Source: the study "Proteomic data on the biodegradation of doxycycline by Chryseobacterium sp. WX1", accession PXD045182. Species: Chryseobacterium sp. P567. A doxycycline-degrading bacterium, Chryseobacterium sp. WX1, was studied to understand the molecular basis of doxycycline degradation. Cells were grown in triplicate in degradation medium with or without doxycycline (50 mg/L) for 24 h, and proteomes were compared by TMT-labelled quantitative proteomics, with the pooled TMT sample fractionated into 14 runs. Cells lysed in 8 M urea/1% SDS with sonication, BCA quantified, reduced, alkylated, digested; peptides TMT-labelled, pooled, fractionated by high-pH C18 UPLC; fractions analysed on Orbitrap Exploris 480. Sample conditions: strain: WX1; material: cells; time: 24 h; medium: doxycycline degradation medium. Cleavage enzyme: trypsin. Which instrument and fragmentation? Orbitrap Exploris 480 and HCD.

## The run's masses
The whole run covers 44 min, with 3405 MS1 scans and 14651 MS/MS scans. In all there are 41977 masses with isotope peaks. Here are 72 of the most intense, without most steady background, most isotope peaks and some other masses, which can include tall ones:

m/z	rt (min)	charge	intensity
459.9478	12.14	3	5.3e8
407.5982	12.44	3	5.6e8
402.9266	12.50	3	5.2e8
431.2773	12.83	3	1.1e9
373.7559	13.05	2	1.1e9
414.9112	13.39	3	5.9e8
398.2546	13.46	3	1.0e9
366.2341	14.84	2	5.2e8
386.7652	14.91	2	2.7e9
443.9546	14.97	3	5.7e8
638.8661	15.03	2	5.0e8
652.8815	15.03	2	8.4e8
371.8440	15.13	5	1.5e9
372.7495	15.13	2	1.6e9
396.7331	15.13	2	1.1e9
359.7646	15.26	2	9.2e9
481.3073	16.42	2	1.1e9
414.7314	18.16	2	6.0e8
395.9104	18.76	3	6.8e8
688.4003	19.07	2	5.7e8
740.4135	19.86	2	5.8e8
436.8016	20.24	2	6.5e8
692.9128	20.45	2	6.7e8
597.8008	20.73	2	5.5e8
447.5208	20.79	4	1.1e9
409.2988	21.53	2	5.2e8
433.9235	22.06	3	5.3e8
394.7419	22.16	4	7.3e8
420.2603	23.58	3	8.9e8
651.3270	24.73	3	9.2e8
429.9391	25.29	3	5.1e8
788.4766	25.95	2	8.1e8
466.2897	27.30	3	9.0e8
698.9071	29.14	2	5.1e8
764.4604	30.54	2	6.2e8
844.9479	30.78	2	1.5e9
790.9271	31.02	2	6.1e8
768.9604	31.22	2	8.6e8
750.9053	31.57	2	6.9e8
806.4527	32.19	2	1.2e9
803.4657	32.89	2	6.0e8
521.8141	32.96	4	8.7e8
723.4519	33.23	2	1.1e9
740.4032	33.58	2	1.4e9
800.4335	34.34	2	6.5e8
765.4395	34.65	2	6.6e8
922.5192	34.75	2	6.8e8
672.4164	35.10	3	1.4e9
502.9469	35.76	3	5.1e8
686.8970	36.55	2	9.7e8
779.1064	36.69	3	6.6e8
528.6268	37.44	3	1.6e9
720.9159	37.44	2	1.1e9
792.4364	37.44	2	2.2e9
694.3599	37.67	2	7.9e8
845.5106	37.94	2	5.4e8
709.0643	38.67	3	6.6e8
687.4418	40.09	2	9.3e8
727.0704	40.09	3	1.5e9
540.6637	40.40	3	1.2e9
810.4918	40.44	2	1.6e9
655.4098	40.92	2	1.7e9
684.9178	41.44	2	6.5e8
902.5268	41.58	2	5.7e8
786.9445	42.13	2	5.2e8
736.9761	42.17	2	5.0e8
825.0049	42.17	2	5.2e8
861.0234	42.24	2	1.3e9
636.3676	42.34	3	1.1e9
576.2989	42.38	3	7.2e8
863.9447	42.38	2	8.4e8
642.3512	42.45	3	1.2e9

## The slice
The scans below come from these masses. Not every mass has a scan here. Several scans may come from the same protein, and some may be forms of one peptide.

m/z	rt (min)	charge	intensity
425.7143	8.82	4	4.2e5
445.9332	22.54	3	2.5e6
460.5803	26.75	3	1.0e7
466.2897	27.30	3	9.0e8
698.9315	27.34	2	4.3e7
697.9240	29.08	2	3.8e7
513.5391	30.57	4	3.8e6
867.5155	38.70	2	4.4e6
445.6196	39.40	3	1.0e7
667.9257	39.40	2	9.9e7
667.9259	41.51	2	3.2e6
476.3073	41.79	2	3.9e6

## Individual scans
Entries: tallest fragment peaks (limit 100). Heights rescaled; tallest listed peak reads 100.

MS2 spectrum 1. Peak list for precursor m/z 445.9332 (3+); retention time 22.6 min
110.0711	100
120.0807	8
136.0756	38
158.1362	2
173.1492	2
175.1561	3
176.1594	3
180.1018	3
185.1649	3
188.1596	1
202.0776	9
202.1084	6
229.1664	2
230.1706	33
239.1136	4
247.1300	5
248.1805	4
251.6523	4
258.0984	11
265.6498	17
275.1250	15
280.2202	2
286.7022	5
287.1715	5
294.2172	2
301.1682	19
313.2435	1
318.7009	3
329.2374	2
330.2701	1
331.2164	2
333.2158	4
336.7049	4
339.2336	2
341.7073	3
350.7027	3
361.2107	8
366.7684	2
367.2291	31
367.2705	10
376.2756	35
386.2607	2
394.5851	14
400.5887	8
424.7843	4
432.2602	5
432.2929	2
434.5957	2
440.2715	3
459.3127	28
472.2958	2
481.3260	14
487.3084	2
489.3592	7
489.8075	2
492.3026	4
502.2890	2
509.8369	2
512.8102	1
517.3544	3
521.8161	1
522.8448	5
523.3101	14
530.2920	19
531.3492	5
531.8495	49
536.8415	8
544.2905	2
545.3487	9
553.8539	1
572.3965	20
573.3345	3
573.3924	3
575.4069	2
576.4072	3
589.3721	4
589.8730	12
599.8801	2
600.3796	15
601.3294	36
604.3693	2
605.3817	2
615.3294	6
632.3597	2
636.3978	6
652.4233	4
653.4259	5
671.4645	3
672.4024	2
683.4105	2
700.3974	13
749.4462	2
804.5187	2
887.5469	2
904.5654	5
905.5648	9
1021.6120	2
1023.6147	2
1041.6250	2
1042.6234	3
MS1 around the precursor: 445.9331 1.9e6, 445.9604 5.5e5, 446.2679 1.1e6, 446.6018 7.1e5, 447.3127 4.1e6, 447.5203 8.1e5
Peaks accounted for:
376.28: y(1)
523.31: y(2)
636.40: y(3)
318.70: y(3)(2+)
367.23: b(1)
530.29: b(2)
265.65: b(2)(2+)
601.33: b(3)
301.17: b(3)(2+)
700.40: b(4)
350.70: b(4)(2+)
459.31: y(2)-CH4SO
572.40: y(3)-CH4SO
286.70: y(3)-CH4SO(2+)
671.46: y(4)-CH4SO
905.56: y(6)-CH4SO
339.23: a(1)
573.33: a(3)
672.40: a(4)
110.07: imm(H)
136.08: imm(Y)
230.17: cleaved tag
Peptide: (tmt)-HYAVLM(ox)K(tmt) (98%)

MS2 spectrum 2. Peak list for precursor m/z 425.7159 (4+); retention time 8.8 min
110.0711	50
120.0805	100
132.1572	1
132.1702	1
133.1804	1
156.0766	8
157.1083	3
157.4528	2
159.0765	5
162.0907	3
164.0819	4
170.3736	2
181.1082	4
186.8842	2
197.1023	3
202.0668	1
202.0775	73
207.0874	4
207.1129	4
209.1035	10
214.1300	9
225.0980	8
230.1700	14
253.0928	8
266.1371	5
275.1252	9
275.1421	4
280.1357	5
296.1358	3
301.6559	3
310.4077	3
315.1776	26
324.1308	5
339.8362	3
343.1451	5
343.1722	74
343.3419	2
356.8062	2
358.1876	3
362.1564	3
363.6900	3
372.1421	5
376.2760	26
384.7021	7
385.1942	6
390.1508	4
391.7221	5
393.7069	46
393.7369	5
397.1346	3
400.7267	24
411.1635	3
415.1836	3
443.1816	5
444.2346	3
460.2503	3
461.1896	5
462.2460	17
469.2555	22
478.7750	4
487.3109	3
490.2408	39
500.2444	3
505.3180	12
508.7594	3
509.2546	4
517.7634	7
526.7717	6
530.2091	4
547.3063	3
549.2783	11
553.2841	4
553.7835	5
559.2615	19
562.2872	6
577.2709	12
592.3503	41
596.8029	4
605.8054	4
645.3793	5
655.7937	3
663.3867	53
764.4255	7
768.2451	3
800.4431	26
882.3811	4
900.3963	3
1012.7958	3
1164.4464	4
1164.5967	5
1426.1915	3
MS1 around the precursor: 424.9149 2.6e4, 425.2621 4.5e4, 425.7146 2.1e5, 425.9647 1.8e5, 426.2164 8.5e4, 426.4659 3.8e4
Peaks accounted for:
376.28: y(1)
505.32: y(2)
592.35: y(3)
663.39: y(4)
800.44: y(5)
400.73: y(5)(2+)
469.26: y(6)(2+)
526.77: y(7)(2+)
562.29: y(8)(2+)
605.81: y(9)(2+)
214.13: b(2)
343.17: b(3)
490.24: b(4)
577.27: b(5)
900.40: b(8)
487.31: y(2)-H2O
645.38: y(4)-H2O
391.72: y(5)-H2O(2+)
460.25: y(6)-H2O(2+)
517.76: y(7)-H2O(2+)
553.28: y(8)-H2O(2+)
596.80: y(9)-H2O(2+)
197.10: b(2)-NH3
559.26: b(5)-H2O
280.14: b(5)-H2O(2+)
882.38: b(8)-H2O
315.18: a(3)
462.25: a(4)
549.28: a(5)
159.08: int(SA)
181.11: int(HA-CO)
209.10: int(HA)
225.10: int(DH-CO)
253.09: int(DH)
275.13: int(HH)
296.14: int(HAS)
324.13: int(ADH)
390.15: int(DHH)
411.16: int(SADH)
461.19: int(ADHH)
110.07: imm(H)
120.08: imm(F)
230.17: cleaved tag
553.78: y(8)-H2O(2+) M+1
Peptide: RGEFSADHHASEK(tmt) (99%)

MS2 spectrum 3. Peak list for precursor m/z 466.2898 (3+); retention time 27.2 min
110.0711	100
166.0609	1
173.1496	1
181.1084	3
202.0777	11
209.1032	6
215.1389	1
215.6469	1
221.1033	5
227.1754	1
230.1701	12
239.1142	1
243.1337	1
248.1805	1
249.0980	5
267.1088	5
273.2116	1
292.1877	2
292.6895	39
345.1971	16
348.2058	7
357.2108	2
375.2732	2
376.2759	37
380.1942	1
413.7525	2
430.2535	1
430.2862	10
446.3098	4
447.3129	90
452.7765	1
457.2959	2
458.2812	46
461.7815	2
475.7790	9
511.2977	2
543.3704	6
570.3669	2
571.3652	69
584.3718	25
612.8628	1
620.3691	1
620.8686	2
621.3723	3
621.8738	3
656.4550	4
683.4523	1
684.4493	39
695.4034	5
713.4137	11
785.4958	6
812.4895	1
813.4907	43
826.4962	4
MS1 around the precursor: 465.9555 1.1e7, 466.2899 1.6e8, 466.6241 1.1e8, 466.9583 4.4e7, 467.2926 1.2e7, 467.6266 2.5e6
Peaks accounted for:
376.28: y(1)
447.31: y(2)
584.37: y(3)
292.69: y(3)(2+)
713.41: y(4)
357.21: y(4)(2+)
826.50: y(5)
413.75: y(5)(2+)
345.20: b(1)
458.28: b(2)
571.37: b(3)
684.45: b(4)
813.49: b(5)
475.78: b(6)(2+)
511.30: b(7)(2+)
215.65: y(2)-NH3(2+)
695.40: y(4)-H2O
348.21: y(4)-H2O(2+)
461.78: y(6)-NH3(2+)
430.29: a(2)
543.37: a(3)
656.46: a(4)
785.50: a(5)
181.11: int(HA-CO)
209.10: int(HA)
215.14: int(LE-CO)
227.18: int(II)
239.11: int(EH-CO)
243.13: int(LE)
249.10: int(EH-H2O)
267.11: int(EH)
380.19: int(LEH)
110.07: imm(H)
230.17: cleaved tag
Peptide: (tmt)-DIILEHAK(tmt) (99%)

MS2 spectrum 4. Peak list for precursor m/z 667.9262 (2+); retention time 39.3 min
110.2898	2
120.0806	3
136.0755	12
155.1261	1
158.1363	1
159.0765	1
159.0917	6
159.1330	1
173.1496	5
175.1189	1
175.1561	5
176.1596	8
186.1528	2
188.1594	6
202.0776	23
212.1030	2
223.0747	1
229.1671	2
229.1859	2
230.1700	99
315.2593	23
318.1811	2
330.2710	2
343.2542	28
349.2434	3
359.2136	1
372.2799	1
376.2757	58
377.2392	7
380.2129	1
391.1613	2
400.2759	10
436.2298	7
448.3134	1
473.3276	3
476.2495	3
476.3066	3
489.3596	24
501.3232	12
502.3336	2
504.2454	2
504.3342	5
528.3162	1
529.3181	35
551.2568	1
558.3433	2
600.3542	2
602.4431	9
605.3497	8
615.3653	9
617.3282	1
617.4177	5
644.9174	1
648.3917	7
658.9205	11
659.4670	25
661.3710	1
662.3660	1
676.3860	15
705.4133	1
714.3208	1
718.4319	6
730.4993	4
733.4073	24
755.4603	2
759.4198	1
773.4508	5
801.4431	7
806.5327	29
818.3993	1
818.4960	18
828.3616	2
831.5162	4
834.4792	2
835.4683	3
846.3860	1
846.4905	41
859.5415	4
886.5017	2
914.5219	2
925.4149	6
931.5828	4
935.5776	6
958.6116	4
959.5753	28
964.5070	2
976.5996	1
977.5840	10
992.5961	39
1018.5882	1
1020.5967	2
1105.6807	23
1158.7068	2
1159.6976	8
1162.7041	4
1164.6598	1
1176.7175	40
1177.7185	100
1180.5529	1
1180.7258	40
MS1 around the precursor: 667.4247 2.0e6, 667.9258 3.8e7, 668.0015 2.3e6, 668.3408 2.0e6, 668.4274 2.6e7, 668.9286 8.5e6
Peaks accounted for:
376.28: y(1)
489.36: y(2)
602.44: y(3)
659.47: y(4)
806.53: y(5)
935.58: y(6)
992.60: y(7)
343.25: b(1)
400.28: b(2)
529.32: b(3)
676.39: b(4)
733.41: b(5)
846.49: b(6)
959.58: b(7)
315.26: a(1)
372.28: a(2)
501.32: a(3)
648.39: a(4)
705.41: a(5)
818.50: a(6)
931.58: a(7)
658.92: parent-H2O(2+)
318.18: int(FGL)
391.16: int(GEFG)
120.08: imm(F)
230.17: cleaved tag
Peptide: (tmt)-LGEFGLIK(tmt) (99%)

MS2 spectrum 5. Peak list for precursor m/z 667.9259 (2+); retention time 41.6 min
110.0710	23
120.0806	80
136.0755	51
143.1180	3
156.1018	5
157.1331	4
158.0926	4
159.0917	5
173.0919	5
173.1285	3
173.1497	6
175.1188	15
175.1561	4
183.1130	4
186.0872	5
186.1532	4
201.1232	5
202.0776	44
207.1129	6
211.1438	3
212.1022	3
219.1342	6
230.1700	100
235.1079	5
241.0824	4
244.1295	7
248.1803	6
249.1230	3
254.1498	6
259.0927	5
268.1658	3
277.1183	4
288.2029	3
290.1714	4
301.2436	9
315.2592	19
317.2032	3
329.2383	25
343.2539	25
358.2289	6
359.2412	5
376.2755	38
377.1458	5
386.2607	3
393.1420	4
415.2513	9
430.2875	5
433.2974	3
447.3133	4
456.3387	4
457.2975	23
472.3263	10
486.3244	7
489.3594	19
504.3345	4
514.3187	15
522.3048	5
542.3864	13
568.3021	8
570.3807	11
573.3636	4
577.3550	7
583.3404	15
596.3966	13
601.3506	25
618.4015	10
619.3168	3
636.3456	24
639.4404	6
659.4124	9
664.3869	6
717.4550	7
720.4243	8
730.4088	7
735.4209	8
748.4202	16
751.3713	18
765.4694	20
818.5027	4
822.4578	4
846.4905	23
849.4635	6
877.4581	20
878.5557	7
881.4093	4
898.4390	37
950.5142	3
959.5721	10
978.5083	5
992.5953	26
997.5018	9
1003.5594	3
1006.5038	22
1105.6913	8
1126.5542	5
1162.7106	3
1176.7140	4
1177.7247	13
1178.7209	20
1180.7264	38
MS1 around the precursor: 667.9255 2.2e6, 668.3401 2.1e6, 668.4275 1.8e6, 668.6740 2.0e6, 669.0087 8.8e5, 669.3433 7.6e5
Peaks accounted for:
376.28: y(1)
489.36: y(2)
618.40: y(3)
765.47: y(4)
878.56: y(5)
992.60: y(6)
343.25: b(1)
457.30: b(2)
570.38: b(3)
717.46: b(4)
846.49: b(5)
959.57: b(6)
315.26: a(1)
542.39: a(3)
659.41: parent-NH3(2+)
120.08: imm(F)
230.17: cleaved tag
Peptide: (tmt)-LNLFEIK(tmt) (45%); (tmt)-LNLFIEK(tmt) (15%); (tmt)-INLFLEK(tmt) (15%); other (25%)

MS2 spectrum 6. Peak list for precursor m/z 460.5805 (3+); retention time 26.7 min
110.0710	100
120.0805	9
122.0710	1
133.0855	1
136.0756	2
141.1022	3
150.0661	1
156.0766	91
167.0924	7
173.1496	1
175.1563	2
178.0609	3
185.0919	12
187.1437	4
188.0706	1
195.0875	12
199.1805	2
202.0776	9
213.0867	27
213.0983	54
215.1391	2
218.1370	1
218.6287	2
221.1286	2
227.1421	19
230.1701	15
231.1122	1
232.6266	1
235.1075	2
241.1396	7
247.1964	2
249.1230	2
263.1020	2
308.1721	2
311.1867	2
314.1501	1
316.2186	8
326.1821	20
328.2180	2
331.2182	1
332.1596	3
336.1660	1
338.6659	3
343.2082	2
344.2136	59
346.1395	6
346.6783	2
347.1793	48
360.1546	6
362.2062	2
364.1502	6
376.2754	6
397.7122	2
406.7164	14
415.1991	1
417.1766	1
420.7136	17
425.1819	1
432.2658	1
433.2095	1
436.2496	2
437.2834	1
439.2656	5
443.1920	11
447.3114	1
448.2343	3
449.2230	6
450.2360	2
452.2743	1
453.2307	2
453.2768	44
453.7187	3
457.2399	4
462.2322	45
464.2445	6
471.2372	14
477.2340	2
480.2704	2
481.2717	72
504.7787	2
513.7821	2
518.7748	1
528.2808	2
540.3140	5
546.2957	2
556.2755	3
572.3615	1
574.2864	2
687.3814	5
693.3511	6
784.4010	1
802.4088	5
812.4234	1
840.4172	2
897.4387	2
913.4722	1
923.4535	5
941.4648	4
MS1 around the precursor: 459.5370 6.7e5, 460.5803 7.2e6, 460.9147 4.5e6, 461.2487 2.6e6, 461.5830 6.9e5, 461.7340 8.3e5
Peaks accounted for:
156.08: y(1)
213.10: y(2)
326.18: y(3)
439.27: y(4)
540.31: y(5)
687.38: y(6)
802.41: y(7)
450.24: y(8)(2+)
344.21: b(1)
481.27: b(2)
241.14: b(2)(2+)
693.35: b(4)
347.18: b(4)(2+)
840.42: b(5)
420.71: b(5)(2+)
941.46: b(6)
471.24: b(6)(2+)
195.09: y(2)-H2O
308.17: y(3)-H2O
784.40: y(7)-H2O
464.24: b(2)-NH3
232.63: b(2)-NH3(2+)
338.67: b(4)-NH3(2+)
923.45: b(6)-H2O
462.23: b(6)-H2O(2+)
518.77: b(7)-H2O(2+)
316.22: a(1)
453.28: a(2)
812.42: a(5)
913.47: a(6)
185.09: int(PD-CO)
187.14: int(TI-CO)
213.09: int(PD)
215.14: int(TI)
221.13: int(FT-CO)
231.11: int(FT-H2O)
235.11: int(DF-CO)
249.12: int(FT)
263.10: int(DF)
346.14: int(DFT-H2O)
360.15: int(PDF)
362.21: int(FTI)
364.15: int(DFT)
477.23: int(DFTI)
574.29: int(PDFTI)
110.07: imm(H)
120.08: imm(F)
230.17: cleaved tag
Peptide: (tmt)-NHPDFTIIGH (99%)

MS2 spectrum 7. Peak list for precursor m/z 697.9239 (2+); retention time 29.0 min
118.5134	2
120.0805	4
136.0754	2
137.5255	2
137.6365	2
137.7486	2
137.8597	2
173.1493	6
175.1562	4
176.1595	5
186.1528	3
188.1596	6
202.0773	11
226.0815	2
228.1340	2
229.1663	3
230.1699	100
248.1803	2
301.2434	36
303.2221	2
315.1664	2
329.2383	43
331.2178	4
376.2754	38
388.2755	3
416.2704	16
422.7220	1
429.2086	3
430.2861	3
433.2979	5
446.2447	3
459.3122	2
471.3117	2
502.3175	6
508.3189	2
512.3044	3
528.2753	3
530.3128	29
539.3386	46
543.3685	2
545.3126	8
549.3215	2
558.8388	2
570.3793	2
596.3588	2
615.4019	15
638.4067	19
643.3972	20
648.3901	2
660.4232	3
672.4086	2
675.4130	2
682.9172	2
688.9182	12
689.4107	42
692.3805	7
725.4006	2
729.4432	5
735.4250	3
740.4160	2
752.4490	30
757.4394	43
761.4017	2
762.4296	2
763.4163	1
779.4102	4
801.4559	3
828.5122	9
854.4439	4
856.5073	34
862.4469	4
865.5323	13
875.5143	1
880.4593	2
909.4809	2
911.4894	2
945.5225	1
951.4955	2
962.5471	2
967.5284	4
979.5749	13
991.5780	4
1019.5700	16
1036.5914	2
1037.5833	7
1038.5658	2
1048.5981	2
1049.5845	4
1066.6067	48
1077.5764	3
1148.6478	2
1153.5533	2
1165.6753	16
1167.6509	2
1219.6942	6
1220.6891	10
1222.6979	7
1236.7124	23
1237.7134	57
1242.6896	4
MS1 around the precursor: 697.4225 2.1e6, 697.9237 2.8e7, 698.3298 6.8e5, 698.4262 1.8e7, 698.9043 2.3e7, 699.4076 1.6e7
Peaks accounted for:
376.28: y(1)
539.34: y(2)
638.41: y(3)
752.45: y(4)
865.53: y(5)
979.57: y(6)
1066.61: y(7)
329.24: b(1)
416.27: b(2)
530.31: b(3)
643.40: b(4)
757.44: b(5)
856.51: b(6)
1019.57: b(7)
735.43: y(4)-NH3
962.55: y(6)-NH3
1048.60: y(7)-H2O
1049.58: y(7)-NH3
512.30: b(3)-H2O
740.42: b(5)-NH3
301.24: a(1)
388.28: a(2)
502.32: a(3)
615.40: a(4)
729.44: a(5)
828.51: a(6)
991.58: a(7)
688.92: parent-H2O(2+)
689.41: parent-NH3(2+)
228.13: int(NL)
315.17: int(SNL)
429.21: int(SNLN)
136.08: imm(Y)
230.17: cleaved tag
Peptide: (tmt)-VSNLNVYK(tmt) (99%)

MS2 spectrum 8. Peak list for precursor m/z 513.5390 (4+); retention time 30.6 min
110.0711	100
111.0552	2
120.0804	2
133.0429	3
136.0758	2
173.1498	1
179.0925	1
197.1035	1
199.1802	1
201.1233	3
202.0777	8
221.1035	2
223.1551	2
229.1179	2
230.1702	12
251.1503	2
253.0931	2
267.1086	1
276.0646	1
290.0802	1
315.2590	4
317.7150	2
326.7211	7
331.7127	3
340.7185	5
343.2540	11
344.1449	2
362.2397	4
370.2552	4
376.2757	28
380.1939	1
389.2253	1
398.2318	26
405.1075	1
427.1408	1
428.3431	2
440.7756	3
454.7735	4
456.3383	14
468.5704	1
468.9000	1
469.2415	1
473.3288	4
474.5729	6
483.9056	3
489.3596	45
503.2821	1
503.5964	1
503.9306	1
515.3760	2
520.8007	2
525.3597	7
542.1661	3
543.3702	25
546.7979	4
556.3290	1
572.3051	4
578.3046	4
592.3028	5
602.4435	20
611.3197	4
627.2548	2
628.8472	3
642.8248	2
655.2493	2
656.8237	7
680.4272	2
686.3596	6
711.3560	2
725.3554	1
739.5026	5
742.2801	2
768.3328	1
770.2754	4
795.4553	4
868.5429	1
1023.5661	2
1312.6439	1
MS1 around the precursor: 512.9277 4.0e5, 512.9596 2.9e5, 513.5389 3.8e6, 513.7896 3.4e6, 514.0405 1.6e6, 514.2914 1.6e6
Peaks accounted for:
376.28: y(1)
489.36: y(2)
602.44: y(3)
739.50: y(4)
370.26: y(4)(2+)
868.54: y(5)
572.31: y(7)(2+)
628.85: y(8)(2+)
686.36: y(9)(2+)
503.60: y(10)(3+)
343.25: b(1)
456.34: b(2)
543.37: b(3)
680.43: b(4)
340.72: b(4)(2+)
795.46: b(5)
398.23: b(5)(2+)
454.77: b(6)(2+)
1023.57: b(7)
592.30: b(8)(2+)
1312.64: b(9)
656.82: b(9)(2+)
725.36: b(10)(2+)
483.91: b(10)(3+)
525.36: b(3)-H2O
331.71: b(4)-H2O(2+)
389.23: b(5)-H2O(2+)
503.28: b(7)-H2O(2+)
315.26: a(1)
428.34: a(2)
515.38: a(3)
201.12: int(IS)
223.16: int(HL-CO)
229.12: int(DI)
251.15: int(HL)
253.09: int(HD)
267.11: int(EH)
276.06: int(DC(cam))
290.08: int(C(cam)E)
344.14: int(DID)
380.19: int(EHL)
405.11: int(DC(cam)E)
427.14: int(C(cam)EH)
542.17: int(DC(cam)EH)
110.07: imm(H)
133.04: imm(C(cam))
230.17: cleaved tag
503.93: y(10)(3+) M+1
Peptide: (tmt)-IISHDIDC(cam)EHLLK(tmt) (99%)

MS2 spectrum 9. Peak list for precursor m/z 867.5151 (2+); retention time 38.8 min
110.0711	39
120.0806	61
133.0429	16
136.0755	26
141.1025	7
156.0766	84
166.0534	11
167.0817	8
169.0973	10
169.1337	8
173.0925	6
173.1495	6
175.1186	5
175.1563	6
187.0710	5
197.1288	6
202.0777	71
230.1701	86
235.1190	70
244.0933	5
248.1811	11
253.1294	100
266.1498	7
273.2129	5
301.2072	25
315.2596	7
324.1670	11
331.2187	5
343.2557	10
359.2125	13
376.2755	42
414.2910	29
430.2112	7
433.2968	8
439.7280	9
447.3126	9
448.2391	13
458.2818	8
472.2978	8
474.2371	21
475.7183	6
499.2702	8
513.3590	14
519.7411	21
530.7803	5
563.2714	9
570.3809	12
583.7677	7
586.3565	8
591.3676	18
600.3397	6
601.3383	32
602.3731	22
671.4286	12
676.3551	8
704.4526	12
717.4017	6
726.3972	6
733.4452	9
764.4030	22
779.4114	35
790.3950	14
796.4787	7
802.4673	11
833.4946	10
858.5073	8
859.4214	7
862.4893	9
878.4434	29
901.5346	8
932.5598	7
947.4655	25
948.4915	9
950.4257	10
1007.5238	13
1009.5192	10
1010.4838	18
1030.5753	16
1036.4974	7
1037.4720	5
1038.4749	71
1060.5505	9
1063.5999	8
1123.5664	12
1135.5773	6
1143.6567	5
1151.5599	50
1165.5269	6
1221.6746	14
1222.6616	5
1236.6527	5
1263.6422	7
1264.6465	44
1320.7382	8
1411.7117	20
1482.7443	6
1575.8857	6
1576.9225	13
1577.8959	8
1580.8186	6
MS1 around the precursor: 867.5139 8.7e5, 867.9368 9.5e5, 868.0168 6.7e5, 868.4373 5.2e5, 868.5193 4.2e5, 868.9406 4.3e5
Peaks accounted for:
376.28: y(1)
433.30: y(2)
591.37: y(4)
704.45: y(5)
833.49: y(6)
932.56: y(7)
1063.60: y(8)
1221.67: y(10)
1320.74: y(11)
301.21: b(1)
414.29: b(2)
513.36: b(3)
570.38: b(4)
671.43: b(5)
802.47: b(6)
901.53: b(7)
1030.58: b(8)
1143.66: b(9)
273.21: a(1)
858.51: parent-H2O(2+)
230.17: cleaved tag
Peptide: (tmt)-AIVGTMVEIGTGK(tmt) (99%)

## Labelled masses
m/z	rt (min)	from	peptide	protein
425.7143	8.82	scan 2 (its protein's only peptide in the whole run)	RGEFSADHHASEK(tmt)	Uridine phosphorylase (A0A0N0IW62) (rests on one peptide)
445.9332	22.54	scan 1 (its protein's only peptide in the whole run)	(tmt)-HYAVLM(ox)K(tmt)	Type VI secretion system transmembrane protein TssO (A0A411DN62) (rests on one peptide)
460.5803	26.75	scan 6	(tmt)-NHPDFTIIGH	thiL
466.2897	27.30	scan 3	(tmt)-DIILEHAK(tmt)	Universal stress protein (A0A411DJZ1)
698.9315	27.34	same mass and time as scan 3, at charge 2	(tmt)-DIILEHAK(tmt)	Universal stress protein (A0A411DJZ1)
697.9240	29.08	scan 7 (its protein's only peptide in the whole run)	(tmt)-VSNLNVYK(tmt)	Uncharacterized protein (A0A411DNK6) (rests on one peptide)
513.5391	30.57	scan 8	(tmt)-IISHDIDC(cam)EHLLK(tmt)	Universal stress protein (A0A411DJZ1)
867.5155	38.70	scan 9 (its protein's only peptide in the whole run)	(tmt)-AIVGTMVEIGTGK(tmt)	truA (rests on one peptide)
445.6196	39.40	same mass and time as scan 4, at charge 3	(tmt)-LGEFGLIK(tmt)	thiL
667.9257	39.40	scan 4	(tmt)-LGEFGLIK(tmt)	thiL
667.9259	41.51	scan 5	(tmt)-LNLFEIK(tmt) (only a guess)	-
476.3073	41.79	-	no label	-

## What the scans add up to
- Scans 3 and 8: 2 peptides of Universal stress protein (EU348_05550, A0A411DJZ1, Chryseobacterium indologenes). These scans cover residues 76-88 and 94-101 of its 145 residues.
- Scans 4 and 6: 2 peptides of Thiamine-monophosphate kinase (thiL, A0A0N0ZTT0, Chryseobacterium indologenes). These scans cover residues 15-22 and 309-318 of its 354 residues.